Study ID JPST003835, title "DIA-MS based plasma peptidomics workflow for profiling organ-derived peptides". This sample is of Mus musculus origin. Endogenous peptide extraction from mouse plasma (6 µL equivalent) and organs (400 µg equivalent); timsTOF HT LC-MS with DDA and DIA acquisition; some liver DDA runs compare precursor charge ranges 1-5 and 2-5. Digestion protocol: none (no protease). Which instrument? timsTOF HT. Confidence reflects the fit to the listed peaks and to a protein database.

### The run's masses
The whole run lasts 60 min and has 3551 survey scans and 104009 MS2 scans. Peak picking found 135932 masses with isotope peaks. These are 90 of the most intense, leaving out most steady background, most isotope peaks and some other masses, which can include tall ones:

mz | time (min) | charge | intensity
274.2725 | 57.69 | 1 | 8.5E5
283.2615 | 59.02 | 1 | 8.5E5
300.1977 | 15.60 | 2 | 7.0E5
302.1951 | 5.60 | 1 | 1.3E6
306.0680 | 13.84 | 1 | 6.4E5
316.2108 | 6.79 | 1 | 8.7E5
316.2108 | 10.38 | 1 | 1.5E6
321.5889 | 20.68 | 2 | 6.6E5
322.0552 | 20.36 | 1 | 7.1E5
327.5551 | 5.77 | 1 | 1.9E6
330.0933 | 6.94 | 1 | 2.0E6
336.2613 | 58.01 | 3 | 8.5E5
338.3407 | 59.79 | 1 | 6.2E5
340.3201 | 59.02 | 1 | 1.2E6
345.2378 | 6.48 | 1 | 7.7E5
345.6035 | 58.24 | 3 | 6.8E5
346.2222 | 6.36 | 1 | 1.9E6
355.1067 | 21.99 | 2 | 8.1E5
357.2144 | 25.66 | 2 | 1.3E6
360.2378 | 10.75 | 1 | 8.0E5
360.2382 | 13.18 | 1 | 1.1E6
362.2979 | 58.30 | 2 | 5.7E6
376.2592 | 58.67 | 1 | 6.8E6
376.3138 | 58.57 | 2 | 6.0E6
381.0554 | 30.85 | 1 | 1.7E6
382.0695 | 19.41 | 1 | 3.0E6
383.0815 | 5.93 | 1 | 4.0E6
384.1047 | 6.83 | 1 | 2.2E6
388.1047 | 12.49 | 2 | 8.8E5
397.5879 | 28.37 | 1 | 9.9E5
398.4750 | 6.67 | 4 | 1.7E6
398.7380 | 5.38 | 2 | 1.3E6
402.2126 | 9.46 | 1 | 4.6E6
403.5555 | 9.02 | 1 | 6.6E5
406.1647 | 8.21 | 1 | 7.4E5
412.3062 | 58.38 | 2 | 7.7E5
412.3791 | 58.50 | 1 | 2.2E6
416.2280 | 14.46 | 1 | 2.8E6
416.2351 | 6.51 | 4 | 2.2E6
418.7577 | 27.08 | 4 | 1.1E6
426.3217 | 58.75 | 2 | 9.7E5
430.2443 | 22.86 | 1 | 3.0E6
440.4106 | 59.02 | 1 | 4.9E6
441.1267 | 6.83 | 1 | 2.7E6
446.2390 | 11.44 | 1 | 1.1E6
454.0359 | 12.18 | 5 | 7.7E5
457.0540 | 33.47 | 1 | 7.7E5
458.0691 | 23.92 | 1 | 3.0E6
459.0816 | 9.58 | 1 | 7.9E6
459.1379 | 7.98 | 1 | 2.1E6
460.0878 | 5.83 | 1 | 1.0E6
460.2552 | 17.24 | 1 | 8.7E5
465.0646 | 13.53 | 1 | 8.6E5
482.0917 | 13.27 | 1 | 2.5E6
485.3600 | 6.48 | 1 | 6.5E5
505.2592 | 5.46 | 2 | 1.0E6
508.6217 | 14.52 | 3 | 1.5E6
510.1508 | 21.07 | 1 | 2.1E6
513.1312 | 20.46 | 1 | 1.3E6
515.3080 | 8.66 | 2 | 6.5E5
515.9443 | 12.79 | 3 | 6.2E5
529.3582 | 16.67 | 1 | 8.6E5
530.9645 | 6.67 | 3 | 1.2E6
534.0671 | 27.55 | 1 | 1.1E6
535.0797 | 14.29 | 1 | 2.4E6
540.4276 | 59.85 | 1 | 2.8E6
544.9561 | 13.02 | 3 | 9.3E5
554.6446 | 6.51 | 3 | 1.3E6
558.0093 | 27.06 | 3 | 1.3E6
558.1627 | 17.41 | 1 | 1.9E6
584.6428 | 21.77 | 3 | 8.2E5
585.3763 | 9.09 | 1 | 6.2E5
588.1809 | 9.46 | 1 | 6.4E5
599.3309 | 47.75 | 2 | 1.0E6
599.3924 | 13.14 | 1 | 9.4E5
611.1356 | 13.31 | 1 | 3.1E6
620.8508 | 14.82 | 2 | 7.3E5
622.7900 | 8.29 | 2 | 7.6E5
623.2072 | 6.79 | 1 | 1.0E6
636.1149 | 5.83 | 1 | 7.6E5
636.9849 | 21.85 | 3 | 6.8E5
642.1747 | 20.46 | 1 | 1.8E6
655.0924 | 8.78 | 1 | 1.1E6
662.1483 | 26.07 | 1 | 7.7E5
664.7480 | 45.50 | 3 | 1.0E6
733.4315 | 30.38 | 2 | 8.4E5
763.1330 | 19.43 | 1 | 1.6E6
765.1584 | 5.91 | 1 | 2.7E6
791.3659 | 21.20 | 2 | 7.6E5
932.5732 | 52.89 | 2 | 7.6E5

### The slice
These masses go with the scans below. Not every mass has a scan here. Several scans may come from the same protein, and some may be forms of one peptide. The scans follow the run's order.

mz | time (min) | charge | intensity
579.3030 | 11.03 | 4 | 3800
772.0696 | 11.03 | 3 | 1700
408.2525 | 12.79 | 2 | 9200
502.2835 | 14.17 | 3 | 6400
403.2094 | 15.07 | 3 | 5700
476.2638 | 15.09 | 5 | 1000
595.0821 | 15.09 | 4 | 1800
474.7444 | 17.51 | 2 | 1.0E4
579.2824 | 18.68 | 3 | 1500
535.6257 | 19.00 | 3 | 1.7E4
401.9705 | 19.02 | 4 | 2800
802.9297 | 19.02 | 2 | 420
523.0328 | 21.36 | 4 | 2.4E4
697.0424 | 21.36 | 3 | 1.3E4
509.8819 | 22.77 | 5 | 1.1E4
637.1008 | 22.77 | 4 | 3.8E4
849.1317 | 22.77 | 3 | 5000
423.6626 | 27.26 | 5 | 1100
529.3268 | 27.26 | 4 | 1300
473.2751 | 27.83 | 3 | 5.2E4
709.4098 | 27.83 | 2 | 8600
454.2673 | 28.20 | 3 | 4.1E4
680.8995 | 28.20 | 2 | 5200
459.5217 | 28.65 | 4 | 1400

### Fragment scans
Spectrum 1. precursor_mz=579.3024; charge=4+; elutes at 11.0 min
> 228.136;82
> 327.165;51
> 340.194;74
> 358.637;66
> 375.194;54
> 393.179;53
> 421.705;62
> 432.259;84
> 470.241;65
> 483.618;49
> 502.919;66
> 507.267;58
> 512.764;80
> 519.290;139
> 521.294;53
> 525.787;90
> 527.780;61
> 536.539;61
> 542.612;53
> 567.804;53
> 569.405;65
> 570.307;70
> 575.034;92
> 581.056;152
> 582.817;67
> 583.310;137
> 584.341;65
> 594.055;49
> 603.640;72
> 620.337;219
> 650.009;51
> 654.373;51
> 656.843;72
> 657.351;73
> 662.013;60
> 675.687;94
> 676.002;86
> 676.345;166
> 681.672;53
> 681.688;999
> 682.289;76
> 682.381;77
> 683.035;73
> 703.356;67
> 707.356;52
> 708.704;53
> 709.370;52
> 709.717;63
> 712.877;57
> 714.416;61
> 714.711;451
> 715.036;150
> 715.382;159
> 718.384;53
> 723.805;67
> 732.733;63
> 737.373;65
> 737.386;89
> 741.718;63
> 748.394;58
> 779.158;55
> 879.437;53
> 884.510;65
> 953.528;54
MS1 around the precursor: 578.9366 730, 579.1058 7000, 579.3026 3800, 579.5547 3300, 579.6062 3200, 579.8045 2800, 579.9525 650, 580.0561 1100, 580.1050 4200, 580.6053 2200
Ion assignments: 432.259 y4, 519.290 y5 +S, 620.337 y6 +T, 748.394 y7 +Q, 879.437 y8 +M, 737.373 y14^2+, 681.688 y19^3+, 714.711 y20^3+ +V, 718.384 b14^2+, 737.386 b7-17, 709.370 b14-18^2+
Rank 1: TAVPQRTSPTGPKNMQTSGRLS, 90%
From: Microtubule-associated protein RP/EB family member 3 (Mapre3, Q6PER3)

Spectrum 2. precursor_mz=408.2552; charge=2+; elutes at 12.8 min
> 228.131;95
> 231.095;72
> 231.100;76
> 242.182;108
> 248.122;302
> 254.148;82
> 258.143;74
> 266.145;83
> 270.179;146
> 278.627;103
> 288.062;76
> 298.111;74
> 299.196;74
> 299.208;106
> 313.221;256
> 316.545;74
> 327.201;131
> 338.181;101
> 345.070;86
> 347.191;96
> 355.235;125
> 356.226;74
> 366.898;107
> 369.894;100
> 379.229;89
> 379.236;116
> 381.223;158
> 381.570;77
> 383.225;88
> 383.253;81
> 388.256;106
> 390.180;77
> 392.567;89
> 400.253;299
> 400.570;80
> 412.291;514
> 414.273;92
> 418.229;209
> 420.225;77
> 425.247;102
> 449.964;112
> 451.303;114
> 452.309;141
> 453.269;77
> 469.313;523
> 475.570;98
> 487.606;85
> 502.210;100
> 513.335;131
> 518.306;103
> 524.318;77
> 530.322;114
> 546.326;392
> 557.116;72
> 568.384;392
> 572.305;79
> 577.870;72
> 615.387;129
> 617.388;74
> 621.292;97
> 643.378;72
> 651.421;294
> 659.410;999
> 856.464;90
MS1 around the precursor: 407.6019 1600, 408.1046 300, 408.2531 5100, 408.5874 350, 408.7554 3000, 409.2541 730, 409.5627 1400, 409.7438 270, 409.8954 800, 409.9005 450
Ion assignments: 248.122 y2 +TQ, 347.191 y3 +V, 418.229 y4 +A, 546.326 y5 +K, 659.410 y6 +L, 270.179 b3 +GVL, 469.313 b5 +KA, 568.384 b6 +V, 231.095 y2-17, 451.303 b5-18, 651.421 b7-18, 242.182 a3, 299.208 internal-KAV, 313.221 internal-LKA, 400.253 internal-KAVT, 412.291 internal-VLKA
Rank 1: GVLKAVTQ, 99%
From: Nonsense-mediated mRNA decay factor SMG8 (Smg8, Q8VE18)

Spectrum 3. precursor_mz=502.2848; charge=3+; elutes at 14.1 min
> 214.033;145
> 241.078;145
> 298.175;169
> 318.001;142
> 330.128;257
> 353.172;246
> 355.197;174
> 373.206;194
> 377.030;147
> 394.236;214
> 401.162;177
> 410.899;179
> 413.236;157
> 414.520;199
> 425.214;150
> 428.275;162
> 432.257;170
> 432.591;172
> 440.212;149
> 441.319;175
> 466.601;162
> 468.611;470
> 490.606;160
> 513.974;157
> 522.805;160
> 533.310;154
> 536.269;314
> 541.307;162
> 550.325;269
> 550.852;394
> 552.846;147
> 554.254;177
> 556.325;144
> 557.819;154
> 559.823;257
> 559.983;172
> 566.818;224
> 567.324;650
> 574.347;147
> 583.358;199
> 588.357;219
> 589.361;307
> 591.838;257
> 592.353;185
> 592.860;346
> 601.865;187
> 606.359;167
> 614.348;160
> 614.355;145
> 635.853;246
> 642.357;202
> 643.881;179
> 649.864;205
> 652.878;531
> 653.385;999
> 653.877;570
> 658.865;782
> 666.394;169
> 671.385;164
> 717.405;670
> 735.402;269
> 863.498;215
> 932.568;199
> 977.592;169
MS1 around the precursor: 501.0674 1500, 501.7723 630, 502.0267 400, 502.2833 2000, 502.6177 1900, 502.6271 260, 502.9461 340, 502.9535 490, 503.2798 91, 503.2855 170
Ion assignments: 373.206 y4, 536.269 y5 +Y, 735.402 y7 +AK, 863.498 y8 +K, 432.257 y8^2+, 552.846 y10^2+ +KL, 588.357 y11^2+ +A, 652.878 y12^2+ +E, 717.405 y13^2+ +E, 330.128 b3 +AEE, 401.162 b4 +A, 642.357 b6 +KL, 566.818 b10^2+, 658.865 b12^2+ +PS, 355.197 y4-18, 643.881 y12-18^2+, 557.819 b10-18^2+, 649.864 b12-18^2+, 614.348 a6, 298.175 internal-PSL, 441.319 internal-AKLK
Rank 1: AEEAKLKAKYPSLG, 99%
From: Alpha-endosulfine (Ensa, P60840)

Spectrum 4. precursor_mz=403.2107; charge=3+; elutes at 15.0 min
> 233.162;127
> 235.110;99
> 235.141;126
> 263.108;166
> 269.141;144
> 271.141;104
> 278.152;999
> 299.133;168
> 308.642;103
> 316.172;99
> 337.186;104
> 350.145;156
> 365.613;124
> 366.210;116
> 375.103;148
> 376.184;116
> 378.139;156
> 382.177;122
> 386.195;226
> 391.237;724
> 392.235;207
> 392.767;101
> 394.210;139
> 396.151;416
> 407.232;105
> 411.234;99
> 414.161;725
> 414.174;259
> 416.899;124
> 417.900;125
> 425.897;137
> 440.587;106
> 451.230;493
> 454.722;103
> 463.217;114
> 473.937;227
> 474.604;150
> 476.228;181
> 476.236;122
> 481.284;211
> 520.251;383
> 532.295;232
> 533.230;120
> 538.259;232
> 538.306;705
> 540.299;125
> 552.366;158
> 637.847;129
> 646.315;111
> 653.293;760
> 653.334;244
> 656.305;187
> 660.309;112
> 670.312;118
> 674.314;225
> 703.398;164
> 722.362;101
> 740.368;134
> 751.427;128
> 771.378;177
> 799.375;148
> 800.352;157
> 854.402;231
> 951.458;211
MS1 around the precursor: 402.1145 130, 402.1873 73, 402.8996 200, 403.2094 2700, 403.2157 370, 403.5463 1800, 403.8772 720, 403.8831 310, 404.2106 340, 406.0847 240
Ion assignments: 278.152 y2 +MK, 391.237 y3 +L, 538.306 y4 +F, 653.334 y5 +D, 740.368 y6 +S, 854.402 y8 +GG, 951.458 y9 +P, 476.236 y9^2+, 411.234 b4, 670.312 b7 +GSD, 722.362 y6-18, 337.186 b3-17, 394.210 b4-17, 451.230 b5-17, 538.259 b6-17, 269.141 b6-18^2+, 653.293 b7-17, 799.375 b8-18, 800.352 b8-17, 299.133 internal-PGGS, 376.184 internal-DFL, 414.161 internal-PGGSD, 463.217 internal-SDFL
Rank 1: QKPGGSDFLMK, 99%
From: Alpha-endosulfine (Ensa, P60840)

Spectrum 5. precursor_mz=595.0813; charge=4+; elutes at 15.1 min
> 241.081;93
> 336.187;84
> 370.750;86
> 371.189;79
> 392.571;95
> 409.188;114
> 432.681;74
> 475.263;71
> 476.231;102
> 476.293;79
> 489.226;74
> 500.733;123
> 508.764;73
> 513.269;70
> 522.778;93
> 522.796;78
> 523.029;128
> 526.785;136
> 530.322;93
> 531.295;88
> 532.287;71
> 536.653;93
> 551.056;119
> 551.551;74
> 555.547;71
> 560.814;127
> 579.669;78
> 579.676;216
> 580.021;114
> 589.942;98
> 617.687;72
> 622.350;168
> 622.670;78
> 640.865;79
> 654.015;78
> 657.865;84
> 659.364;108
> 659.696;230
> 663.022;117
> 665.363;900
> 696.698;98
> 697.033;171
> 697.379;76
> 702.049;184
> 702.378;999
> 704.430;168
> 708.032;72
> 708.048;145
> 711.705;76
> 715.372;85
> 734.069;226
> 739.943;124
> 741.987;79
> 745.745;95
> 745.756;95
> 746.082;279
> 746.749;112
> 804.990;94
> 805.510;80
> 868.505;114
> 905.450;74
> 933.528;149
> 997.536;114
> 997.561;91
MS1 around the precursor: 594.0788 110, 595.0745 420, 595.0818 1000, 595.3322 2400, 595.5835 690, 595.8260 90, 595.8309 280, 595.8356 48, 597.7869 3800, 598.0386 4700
Ion assignments: 370.750 y6^2+, 476.293 y8^2+ +NP, 704.430 y12^2+, 739.943 y13^2+ +A, 868.505 y15^2+ +EQ, 622.350 y16^3+ +E, 997.536 y17^2+ +E, 665.363 y17^3+, 708.048 y18^3+ +Q, 745.745 y19^3+ +L, 513.269 b5, 371.189 internal-LQE
Rank 1: AALQEEEQASKQINPKRPRAL, 90%
From: Kinesin-like protein KIF2A (Kif2a, P28740)

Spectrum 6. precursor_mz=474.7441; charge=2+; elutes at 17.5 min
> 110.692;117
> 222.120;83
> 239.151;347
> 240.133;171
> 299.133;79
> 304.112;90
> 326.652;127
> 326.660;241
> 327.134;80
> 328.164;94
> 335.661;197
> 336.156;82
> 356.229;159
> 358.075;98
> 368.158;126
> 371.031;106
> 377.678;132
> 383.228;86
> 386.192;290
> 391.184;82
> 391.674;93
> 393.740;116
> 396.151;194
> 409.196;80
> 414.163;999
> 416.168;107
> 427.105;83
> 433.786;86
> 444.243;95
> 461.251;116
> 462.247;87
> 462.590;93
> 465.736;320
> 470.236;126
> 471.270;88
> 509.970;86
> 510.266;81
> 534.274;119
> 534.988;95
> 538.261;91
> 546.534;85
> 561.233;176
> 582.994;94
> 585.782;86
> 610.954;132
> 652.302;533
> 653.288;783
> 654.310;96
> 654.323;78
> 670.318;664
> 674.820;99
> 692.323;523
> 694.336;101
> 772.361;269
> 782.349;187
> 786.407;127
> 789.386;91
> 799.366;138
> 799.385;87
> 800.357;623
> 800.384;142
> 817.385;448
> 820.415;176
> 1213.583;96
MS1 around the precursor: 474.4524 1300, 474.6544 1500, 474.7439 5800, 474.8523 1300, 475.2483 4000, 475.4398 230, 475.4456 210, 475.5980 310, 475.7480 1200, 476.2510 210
Ion assignments: 538.261 y5, 692.323 y7 +PG, 820.415 y8 +K, 670.318 b7, 335.661 b7^2+, 817.385 b8 +F, 409.196 b8^2+, 239.151 b2-18, 240.133 b2-17, 652.302 b7-18, 653.288 b7-17, 326.660 b7-18^2+, 799.366 b8-18, 800.357 b8-17, 789.386 a8, 465.736 parent-18^2+, 299.133 internal-PGGS, 414.163 internal-PGGSD, 561.233 internal-PGGSDF
Rank 1: QKPGGSDFL, 95%
From: Alpha-endosulfine (Ensa, P60840) (or a close relative)

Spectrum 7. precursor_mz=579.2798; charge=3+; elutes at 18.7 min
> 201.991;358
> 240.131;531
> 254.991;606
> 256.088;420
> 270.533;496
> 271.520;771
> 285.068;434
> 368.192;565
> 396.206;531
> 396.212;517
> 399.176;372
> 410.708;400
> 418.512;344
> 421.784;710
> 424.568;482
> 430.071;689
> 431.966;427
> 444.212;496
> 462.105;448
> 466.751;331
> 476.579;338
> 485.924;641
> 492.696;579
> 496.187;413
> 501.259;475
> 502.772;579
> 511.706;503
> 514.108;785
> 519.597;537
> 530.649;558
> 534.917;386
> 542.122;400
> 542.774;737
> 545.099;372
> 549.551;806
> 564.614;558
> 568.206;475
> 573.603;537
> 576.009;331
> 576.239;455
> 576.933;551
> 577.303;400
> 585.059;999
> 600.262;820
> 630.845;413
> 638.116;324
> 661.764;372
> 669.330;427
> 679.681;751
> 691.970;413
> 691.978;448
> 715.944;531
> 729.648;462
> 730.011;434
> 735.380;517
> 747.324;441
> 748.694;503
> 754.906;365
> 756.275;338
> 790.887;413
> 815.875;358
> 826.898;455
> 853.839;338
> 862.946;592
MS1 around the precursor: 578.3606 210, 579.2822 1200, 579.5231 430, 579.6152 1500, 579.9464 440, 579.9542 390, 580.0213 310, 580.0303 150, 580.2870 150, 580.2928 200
Ion assignments: 399.176 y3 +WGH, 600.262 y5 +SN, 747.324 y6 +F, 466.751 b7^2+, 669.330 b11^2+, 790.887 b13^2+ +WG, 496.187 y4-17, 573.603 parent-17^3+
Rank 1: NRYKQEIGFSNWGH, 90%
From: Mid1-interacting protein 1 (Mid1ip1, Q9CQ20)

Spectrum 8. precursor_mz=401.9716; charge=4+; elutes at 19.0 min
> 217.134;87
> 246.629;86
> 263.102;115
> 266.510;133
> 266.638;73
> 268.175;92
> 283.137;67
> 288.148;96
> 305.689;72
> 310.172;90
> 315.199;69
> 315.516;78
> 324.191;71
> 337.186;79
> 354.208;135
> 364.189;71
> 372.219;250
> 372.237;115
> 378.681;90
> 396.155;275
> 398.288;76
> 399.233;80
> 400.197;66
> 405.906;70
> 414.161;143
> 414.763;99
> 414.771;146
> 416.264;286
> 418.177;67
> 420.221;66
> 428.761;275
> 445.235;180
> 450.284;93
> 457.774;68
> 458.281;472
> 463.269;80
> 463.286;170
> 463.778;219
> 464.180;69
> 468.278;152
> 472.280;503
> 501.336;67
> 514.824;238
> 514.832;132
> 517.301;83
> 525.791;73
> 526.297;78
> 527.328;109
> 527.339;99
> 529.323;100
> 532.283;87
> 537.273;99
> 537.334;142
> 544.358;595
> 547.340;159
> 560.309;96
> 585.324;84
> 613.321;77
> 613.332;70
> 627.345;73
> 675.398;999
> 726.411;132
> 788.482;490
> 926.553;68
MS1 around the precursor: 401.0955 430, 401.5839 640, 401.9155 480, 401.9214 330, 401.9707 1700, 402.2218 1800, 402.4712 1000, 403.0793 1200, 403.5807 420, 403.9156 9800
Ion assignments: 416.264 y3 +RLQ, 544.358 y4 +K, 675.398 y5 +M, 788.482 y6 +L, 468.278 y7^2+ +F, 525.791 y8^2+ +D, 354.208 b3 +QKP, 399.233 y3-17, 527.328 y4-17, 560.309 y9-18^2+, 337.186 b3-17, 537.273 b6-18, 400.197 b8-18^2+, 398.288 internal-KRL, 414.161 internal-PGGSD, 526.297 y8^2+ 13C
Rank 1: QKPGGSDFLMKRLQ, 99%
From: Alpha-endosulfine (Ensa, P60840)

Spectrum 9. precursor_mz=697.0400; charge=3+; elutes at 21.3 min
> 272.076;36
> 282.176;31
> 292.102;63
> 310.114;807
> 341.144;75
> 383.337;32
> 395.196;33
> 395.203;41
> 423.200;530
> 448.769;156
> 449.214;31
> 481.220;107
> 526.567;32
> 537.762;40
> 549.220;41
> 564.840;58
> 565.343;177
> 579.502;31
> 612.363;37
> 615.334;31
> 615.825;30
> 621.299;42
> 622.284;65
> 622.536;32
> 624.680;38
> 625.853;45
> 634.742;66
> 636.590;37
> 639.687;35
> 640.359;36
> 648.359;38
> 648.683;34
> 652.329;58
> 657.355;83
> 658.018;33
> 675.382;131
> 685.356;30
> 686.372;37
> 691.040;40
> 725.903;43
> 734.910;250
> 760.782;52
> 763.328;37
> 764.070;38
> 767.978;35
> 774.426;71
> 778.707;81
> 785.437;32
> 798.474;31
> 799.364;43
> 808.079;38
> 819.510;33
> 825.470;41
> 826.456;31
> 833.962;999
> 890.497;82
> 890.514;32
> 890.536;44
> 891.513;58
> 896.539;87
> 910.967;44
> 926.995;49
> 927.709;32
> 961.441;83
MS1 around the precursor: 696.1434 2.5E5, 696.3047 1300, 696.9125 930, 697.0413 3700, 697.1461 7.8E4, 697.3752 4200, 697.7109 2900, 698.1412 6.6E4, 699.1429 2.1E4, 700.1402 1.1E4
Ion assignments: 564.840 y10^2+, 686.372 y12^2+ +QD, 734.910 y13^2+ +P, 785.437 y14^2+ +T, 833.962 y15^2+ +P, 890.497 y16^2+ +I, 639.687 y17^3+ +H, 310.114 b3 +GDH, 423.200 b4 +I, 621.299 b6 +PT, 961.441 b9 +PQD, 481.220 b9^2+, 537.762 b10^2+ +L, 725.903 y13-18^2+, 292.102 b3-18, 926.995 b17-18^2+, 395.203 a4, 691.040 parent-18^3+, 341.144 internal-PQD, 652.329 internal-PTPQDL
Rank 1: GDHIPTPQDLPQRKSSLVT, 90%
From: Alpha-endosulfine (Ensa, P60840)

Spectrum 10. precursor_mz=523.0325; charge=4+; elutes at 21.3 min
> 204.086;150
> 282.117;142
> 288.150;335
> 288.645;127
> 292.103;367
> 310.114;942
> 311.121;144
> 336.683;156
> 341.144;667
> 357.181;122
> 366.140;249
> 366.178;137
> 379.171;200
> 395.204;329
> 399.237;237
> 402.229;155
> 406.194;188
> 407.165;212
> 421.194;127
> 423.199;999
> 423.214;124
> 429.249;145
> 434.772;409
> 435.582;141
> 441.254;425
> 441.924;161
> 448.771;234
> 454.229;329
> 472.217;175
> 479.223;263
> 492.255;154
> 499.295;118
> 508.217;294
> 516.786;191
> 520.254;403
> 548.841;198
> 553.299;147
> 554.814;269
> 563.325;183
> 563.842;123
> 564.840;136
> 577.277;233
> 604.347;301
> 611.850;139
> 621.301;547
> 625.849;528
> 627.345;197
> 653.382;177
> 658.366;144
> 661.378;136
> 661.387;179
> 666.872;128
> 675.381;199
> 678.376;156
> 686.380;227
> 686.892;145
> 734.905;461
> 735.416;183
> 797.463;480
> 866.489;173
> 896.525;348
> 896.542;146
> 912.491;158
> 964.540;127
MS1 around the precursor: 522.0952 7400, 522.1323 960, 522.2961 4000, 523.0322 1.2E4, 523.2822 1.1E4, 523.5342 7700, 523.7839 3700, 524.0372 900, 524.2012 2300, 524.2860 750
The same neutral mass as scan 9, at another charge and at about the same time. Recurring here: that scan's b3, b4, b6, y10^2+, y12^2+ and y13^2+.
Ion assignments: 564.840 y10^2+, 686.380 y12^2+ +QD, 734.905 y13^2+ +P, 310.114 b3 +GDH, 423.199 b4 +I, 520.254 b5 +P, 621.301 b6 +T, 499.295 y9-18^2+, 292.103 b3-18, 472.217 b9-18^2+, 577.277 b11-18^2+, 282.117 a3, 395.204 a4, 492.255 a5, 341.144 internal-PQD, 366.178 internal-DHI, 454.229 internal-PQDL
Rank 1: GDHIPTPQDLPQRKSSLVT, 90%
From: Alpha-endosulfine (Ensa, P60840)

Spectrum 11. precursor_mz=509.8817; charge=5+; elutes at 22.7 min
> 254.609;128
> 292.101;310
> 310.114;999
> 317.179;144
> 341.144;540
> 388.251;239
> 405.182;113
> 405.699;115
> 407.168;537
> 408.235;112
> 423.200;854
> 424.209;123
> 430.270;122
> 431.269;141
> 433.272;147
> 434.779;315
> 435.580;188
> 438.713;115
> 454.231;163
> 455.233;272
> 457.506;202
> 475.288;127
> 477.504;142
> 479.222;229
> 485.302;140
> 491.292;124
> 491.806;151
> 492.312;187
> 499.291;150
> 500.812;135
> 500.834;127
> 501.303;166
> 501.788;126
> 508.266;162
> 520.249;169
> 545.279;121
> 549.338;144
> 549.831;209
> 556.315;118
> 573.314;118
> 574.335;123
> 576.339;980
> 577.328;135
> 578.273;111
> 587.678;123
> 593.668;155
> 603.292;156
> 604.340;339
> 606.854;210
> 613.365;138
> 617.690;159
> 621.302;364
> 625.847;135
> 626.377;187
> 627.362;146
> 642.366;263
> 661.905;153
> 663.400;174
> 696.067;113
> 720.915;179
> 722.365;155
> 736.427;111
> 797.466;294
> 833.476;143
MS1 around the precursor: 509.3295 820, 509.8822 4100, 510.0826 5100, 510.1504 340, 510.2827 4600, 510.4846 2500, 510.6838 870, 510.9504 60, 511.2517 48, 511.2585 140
Relative to scan 10, this peptide measures about 456.27 Da heavier. The peaks in common include scan 10's b3, b4, b5 and b6.
Ion assignments: 388.251 y4, 475.288 y5 +S, 576.339 y6 +T, 736.427 y14^2+, 491.292 y14^3+, 642.366 y18^3+, 310.114 b3 +GDH, 423.200 b4 +I, 520.249 b5 +P, 621.302 b6 +T, 292.101 b3-18, 405.182 b4-18, 603.292 b6-18, 341.144 internal-PQD, 430.270 internal-TSKL, 454.231 internal-PQDL
Rank 1: GDHIPTPQDLPQRKSSLVTSKLAG, 90%
From: Alpha-endosulfine (Ensa, P60840)

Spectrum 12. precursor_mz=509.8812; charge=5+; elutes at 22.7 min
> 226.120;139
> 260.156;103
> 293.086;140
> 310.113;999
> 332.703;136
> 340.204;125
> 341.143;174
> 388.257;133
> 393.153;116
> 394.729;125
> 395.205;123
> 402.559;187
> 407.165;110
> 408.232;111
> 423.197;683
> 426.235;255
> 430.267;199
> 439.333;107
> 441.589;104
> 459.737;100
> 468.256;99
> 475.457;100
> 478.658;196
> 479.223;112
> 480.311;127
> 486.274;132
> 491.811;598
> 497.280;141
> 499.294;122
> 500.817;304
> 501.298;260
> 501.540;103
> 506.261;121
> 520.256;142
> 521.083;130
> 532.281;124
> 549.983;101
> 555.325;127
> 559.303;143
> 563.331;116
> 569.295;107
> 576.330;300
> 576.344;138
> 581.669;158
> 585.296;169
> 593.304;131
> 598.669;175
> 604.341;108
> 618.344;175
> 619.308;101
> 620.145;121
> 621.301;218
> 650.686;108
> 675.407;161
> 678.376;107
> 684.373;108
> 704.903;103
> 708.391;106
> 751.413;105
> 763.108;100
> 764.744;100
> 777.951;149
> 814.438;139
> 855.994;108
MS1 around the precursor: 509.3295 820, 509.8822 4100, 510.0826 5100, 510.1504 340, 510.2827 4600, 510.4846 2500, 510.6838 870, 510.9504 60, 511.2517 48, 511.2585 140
The same precursor as scan 11 and at about the same time. Shared peaks include scan 11's b3, b4, b5, b6, y4 and y6.
Ion assignments: 260.156 y3 +LAG, 388.257 y4 +K, 576.330 y6 +TS, 675.407 y7 +V, 708.391 y20^3+, 310.113 b3 +GDH, 423.197 b4 +I, 520.256 b5 +P, 621.301 b6 +T, 559.303 y6-17, 395.205 a4, 593.304 a6, 341.143 internal-PQD, 430.267 internal-TSKL, 684.373 internal-PQRKSS
Rank 1: GDHIPTPQDLPQRKSSLVTSKLAG, 90%
From: Alpha-endosulfine (Ensa, P60840)

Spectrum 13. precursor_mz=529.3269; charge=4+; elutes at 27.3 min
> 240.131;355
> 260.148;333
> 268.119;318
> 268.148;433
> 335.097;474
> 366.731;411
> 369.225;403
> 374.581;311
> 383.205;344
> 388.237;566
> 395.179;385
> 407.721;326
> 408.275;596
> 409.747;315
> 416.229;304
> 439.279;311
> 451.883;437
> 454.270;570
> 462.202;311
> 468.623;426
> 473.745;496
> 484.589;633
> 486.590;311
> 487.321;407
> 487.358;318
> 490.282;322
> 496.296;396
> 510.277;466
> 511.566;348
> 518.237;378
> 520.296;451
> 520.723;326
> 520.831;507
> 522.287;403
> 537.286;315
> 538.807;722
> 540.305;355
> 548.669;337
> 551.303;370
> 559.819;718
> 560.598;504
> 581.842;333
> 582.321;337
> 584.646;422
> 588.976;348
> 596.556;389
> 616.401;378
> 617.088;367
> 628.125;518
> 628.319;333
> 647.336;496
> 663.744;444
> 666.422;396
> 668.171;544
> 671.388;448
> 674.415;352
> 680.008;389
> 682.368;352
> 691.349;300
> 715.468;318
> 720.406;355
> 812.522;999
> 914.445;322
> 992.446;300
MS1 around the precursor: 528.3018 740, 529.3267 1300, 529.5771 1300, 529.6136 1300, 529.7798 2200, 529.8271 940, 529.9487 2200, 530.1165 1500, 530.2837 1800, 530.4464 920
Ion assignments: 487.358 y4, 616.401 y5 +E, 715.468 y6 +V, 812.522 y7 +P, 511.566 y18^4+
Rank 1: AAFKKMGVDKIIPVEKLVK, 90%
From: Microtubule-associated protein RP/EB family member 3 (Mapre3, Q6PER3)

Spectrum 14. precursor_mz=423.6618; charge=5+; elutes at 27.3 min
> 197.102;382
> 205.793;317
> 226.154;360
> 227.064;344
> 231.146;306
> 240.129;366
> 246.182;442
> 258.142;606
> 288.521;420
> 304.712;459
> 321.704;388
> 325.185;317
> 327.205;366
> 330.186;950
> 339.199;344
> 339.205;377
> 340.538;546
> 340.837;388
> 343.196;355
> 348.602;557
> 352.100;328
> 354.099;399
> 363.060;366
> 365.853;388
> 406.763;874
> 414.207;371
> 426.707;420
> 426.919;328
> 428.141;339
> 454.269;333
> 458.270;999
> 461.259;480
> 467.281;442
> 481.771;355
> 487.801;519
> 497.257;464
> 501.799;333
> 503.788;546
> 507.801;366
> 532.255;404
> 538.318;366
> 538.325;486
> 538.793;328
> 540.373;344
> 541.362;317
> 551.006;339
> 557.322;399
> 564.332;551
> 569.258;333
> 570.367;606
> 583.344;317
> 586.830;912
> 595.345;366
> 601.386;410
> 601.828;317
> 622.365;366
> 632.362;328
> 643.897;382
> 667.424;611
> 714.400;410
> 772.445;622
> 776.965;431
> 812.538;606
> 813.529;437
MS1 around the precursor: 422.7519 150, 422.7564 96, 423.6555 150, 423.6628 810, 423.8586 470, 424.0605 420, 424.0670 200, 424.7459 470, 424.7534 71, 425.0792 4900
Ion assignments: 246.182 y2 +VK, 812.538 y7, 406.763 y7^2+, 339.199 b6^2+, 538.793 b10^2+, 595.345 b11^2+ +I, 467.281 b13^3+ +IP, 330.186 b6-18^2+, 586.830 b11-17^2+
Rank 1: AAFKKMGVDKIIPVEKLVK, 90%
From: Microtubule-associated protein RP/EB family member 3 (Mapre3, Q6PER3)

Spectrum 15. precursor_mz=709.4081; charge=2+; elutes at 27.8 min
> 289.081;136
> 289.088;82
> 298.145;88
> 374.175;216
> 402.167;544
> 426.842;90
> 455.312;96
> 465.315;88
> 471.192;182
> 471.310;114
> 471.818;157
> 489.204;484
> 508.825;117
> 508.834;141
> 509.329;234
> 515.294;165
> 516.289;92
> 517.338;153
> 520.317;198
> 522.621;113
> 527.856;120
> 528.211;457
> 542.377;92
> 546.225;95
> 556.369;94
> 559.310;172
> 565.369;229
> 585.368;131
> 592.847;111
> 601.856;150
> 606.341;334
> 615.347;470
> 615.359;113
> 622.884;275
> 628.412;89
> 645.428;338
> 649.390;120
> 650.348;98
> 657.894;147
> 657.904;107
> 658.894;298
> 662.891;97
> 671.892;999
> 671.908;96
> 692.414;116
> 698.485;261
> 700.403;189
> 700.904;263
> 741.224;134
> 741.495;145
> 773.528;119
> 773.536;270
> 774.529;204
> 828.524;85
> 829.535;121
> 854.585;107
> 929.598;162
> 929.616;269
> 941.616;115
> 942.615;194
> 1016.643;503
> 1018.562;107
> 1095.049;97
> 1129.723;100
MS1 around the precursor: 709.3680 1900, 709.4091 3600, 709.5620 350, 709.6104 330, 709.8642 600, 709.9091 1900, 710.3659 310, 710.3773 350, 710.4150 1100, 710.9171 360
Ion assignments: 517.338 y5, 645.428 y6 +K, 773.528 y7 +K, 929.616 y9 +GV, 465.315 y9^2+, 1016.643 y10 +S, 508.825 y10^2+, 1129.723 y11 +L, 565.369 y11^2+, 622.884 y12^2+ +D, 289.088 b2 +[+42.0106]-MD, 402.167 b3 +L, 489.204 b4 +S, 546.225 b5 +G, 515.294 b9^2+, 615.347 b11^2+ +SL, 671.892 b12^2+ +L, 628.412 y6-17, 854.585 y8-18, 556.369 y11-18^2+, 471.192 b4-18, 528.211 b5-18, 606.341 b11-18^2+, 662.891 b12-18^2+, 374.175 a3, 700.403 parent-18^2+, 700.904 parent-17^2+
Rank 1: [+42.0106]-MDLSGVKKKSLLG, 99%
From: RNA-binding protein with serine-rich domain 1 (Rnps1, Q99M28)

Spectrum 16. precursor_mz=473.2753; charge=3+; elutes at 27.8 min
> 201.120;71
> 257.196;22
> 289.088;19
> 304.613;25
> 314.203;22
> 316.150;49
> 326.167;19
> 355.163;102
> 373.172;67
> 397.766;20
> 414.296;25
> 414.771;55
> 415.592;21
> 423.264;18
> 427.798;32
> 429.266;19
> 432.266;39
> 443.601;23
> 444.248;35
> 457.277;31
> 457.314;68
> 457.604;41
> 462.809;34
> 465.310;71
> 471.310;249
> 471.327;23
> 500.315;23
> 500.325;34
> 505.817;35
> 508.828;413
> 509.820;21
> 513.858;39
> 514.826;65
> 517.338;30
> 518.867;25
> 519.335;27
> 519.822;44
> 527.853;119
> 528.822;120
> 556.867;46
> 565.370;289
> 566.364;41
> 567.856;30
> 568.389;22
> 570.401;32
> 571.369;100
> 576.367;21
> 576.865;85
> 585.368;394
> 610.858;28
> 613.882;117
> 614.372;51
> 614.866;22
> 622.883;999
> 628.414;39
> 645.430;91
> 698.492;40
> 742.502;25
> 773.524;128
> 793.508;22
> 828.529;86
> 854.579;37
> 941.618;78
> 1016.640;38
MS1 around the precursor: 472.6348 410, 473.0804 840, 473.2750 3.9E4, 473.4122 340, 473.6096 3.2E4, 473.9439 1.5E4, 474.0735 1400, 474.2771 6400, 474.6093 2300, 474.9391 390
Same neutral mass as scan 15, in a different charge state and at about the same time. Shared peaks include scan 15's y5, y6, y7, y9^2+, y10, y10^2+, y11^2+ and y12^2+.
Ion assignments: 517.338 y5, 645.430 y6 +K, 773.524 y7 +K, 465.310 y9^2+ +GV, 1016.640 y10 +S, 508.828 y10^2+, 565.370 y11^2+ +L, 622.883 y12^2+ +D, 415.592 y12^3+, 289.088 b2 +[+42.0106]-MD, 500.315 y5-17, 854.579 y8-18, 427.798 y8-18^2+, 613.882 y12-18^2+, 614.372 y12-17^2+, 257.196 internal-KK, 316.150 internal-DLS, 373.172 internal-DLSG, 457.314 internal-KKSL
Rank 1: [+42.0106]-MDLSGVKKKSLLG, 99%
From: RNA-binding protein with serine-rich domain 1 (Rnps1, Q99M28)

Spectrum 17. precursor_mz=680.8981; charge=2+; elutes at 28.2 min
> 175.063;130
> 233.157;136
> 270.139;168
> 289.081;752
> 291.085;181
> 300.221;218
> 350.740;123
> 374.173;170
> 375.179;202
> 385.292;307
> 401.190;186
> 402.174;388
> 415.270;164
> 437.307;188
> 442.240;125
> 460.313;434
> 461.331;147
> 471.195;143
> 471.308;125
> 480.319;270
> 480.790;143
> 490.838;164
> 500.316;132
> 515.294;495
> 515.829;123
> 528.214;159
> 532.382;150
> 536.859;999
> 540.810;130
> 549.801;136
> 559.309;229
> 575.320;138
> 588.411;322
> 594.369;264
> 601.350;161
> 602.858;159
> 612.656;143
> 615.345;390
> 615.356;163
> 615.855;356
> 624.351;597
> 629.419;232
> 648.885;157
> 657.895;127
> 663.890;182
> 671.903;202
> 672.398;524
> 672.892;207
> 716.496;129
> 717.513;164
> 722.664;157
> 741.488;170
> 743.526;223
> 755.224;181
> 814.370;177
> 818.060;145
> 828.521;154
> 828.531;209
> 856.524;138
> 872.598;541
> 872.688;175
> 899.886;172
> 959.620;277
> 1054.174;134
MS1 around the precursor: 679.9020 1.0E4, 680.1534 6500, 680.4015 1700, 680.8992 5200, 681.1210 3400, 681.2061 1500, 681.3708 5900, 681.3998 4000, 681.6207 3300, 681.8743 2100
Compared with scan 15, this peptide measures about 57.02 Da lighter. The peaks in common include that scan's b2, b3, b9^2+ and b11^2+. Moved by the same mass: scan 15's y5 to 460.313 (y4 here), y6 to 588.411 (y5 here), y7 to 716.496 (y6 here), y9 to 872.598 (y8 here), y10 to 959.620 (y9 here).
Ion assignments: 460.313 y4, 588.411 y5 +K, 716.496 y6 +K, 872.598 y8 +GV, 959.620 y9 +S, 480.319 y9^2+, 536.859 y10^2+ +L, 594.369 y11^2+ +D, 289.081 b2 +[+42.0106]-MD, 402.174 b3 +L, 515.294 b9^2+, 615.345 b11^2+ +SL, 471.308 y9-18^2+, 471.195 b4-18, 528.214 b5-18, 442.240 b8-18^2+, 549.801 b10-18^2+, 374.173 a3, 671.903 parent-18^2+, 385.292 internal-KKK
Rank 1: [+42.0106]-MDLSGVKKKSLL, 99%
From: RNA-binding protein with serine-rich domain 1 (Rnps1, Q99M28)

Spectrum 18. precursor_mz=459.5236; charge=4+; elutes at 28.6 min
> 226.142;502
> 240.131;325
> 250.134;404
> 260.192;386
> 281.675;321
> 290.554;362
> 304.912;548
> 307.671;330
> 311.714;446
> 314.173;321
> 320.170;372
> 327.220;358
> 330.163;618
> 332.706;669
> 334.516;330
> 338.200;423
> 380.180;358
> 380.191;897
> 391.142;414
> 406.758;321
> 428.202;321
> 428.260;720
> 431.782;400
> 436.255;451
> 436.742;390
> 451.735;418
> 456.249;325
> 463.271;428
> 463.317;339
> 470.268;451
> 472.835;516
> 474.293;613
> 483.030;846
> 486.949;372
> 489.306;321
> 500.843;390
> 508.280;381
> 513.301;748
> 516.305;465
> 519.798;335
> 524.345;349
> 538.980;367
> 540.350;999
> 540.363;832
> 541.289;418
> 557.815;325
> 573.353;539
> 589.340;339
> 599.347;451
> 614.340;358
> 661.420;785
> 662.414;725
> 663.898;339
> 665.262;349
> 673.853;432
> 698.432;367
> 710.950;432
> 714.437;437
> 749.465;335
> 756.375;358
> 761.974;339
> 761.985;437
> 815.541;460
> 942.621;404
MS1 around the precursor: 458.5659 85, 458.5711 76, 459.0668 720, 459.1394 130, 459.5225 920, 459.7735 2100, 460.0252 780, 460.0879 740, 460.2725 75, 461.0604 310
Ion assignments: 260.192 y2 +LK, 573.353 y5 +LAE, 942.621 y8 +KLK, 540.350 y9^2+ +H, 661.420 y11^2+ +EL, 710.950 y12^2+ +V, 474.293 y12^3+, 756.375 b7
Rank 1: [+42.0106]-AAETVELHKLKLAELK, 55% or anything else, 45%
From: SAP domain-containing ribonucleoprotein (Sarnp, Q9D1J3), if the peptide is right

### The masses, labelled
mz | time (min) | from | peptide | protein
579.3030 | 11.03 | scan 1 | TAVPQRTSPTGPKNMQTSGRLS | Mapre3
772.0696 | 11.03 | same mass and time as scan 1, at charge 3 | TAVPQRTSPTGPKNMQTSGRLS | Mapre3
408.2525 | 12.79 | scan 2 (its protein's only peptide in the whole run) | GVLKAVTQ | Smg8 (rests on one peptide)
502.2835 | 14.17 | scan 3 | AEEAKLKAKYPSLG | Ensa
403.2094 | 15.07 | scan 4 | QKPGGSDFLMK | Ensa
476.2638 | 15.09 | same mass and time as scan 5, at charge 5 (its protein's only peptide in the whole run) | AALQEEEQASKQINPKRPRAL | Kif2a (rests on one peptide)
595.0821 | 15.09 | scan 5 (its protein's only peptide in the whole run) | AALQEEEQASKQINPKRPRAL | Kif2a (rests on one peptide)
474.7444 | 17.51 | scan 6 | QKPGGSDFL | Ensa (or a close relative)
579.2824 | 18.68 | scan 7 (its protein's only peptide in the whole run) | NRYKQEIGFSNWGH | Mid1ip1 (rests on one peptide)
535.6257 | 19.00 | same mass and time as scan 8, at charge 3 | QKPGGSDFLMKRLQ | Ensa
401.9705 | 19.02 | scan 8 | QKPGGSDFLMKRLQ | Ensa
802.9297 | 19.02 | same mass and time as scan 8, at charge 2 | QKPGGSDFLMKRLQ | Ensa
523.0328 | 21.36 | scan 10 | GDHIPTPQDLPQRKSSLVT | Ensa
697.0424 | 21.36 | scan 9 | GDHIPTPQDLPQRKSSLVT | Ensa
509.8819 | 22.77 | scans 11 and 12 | GDHIPTPQDLPQRKSSLVTSKLAG | Ensa
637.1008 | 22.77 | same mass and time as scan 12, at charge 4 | GDHIPTPQDLPQRKSSLVTSKLAG | Ensa
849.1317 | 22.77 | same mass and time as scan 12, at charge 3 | GDHIPTPQDLPQRKSSLVTSKLAG | Ensa
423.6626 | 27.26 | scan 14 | AAFKKMGVDKIIPVEKLVK | Mapre3
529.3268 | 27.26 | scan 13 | AAFKKMGVDKIIPVEKLVK | Mapre3
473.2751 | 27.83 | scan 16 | [+42.0106]-MDLSGVKKKSLLG | Rnps1
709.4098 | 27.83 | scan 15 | [+42.0106]-MDLSGVKKKSLLG | Rnps1
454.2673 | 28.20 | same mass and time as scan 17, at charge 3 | [+42.0106]-MDLSGVKKKSLL | Rnps1
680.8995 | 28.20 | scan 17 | [+42.0106]-MDLSGVKKKSLL | Rnps1
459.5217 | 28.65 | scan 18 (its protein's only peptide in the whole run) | [+42.0106]-AAETVELHKLKLAELK (uncertain) | Sarnp, if the peptide is right (rests on one peptide)

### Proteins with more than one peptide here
- Scans 1, 13 and 14: 2 peptides of Microtubule-associated protein RP/EB family member 3 (Mapre3, Q6PER3). These scans cover residues 80-98 and 155-176 of its 281 residues.
- Scans 3, 4, 6, 8, 9, 10, 11 and 12: 6 peptides of Alpha-endosulfine (Ensa, P60840). These scans cover residues 32-59 and 94-117 of its 121 residues. 1 of the peptides could also come from a close relative.
- Scans 15, 16 and 17: 2 peptides of RNA-binding protein with serine-rich domain 1 (Rnps1, Q99M28). These scans cover residues 1-13 of its 305 residues.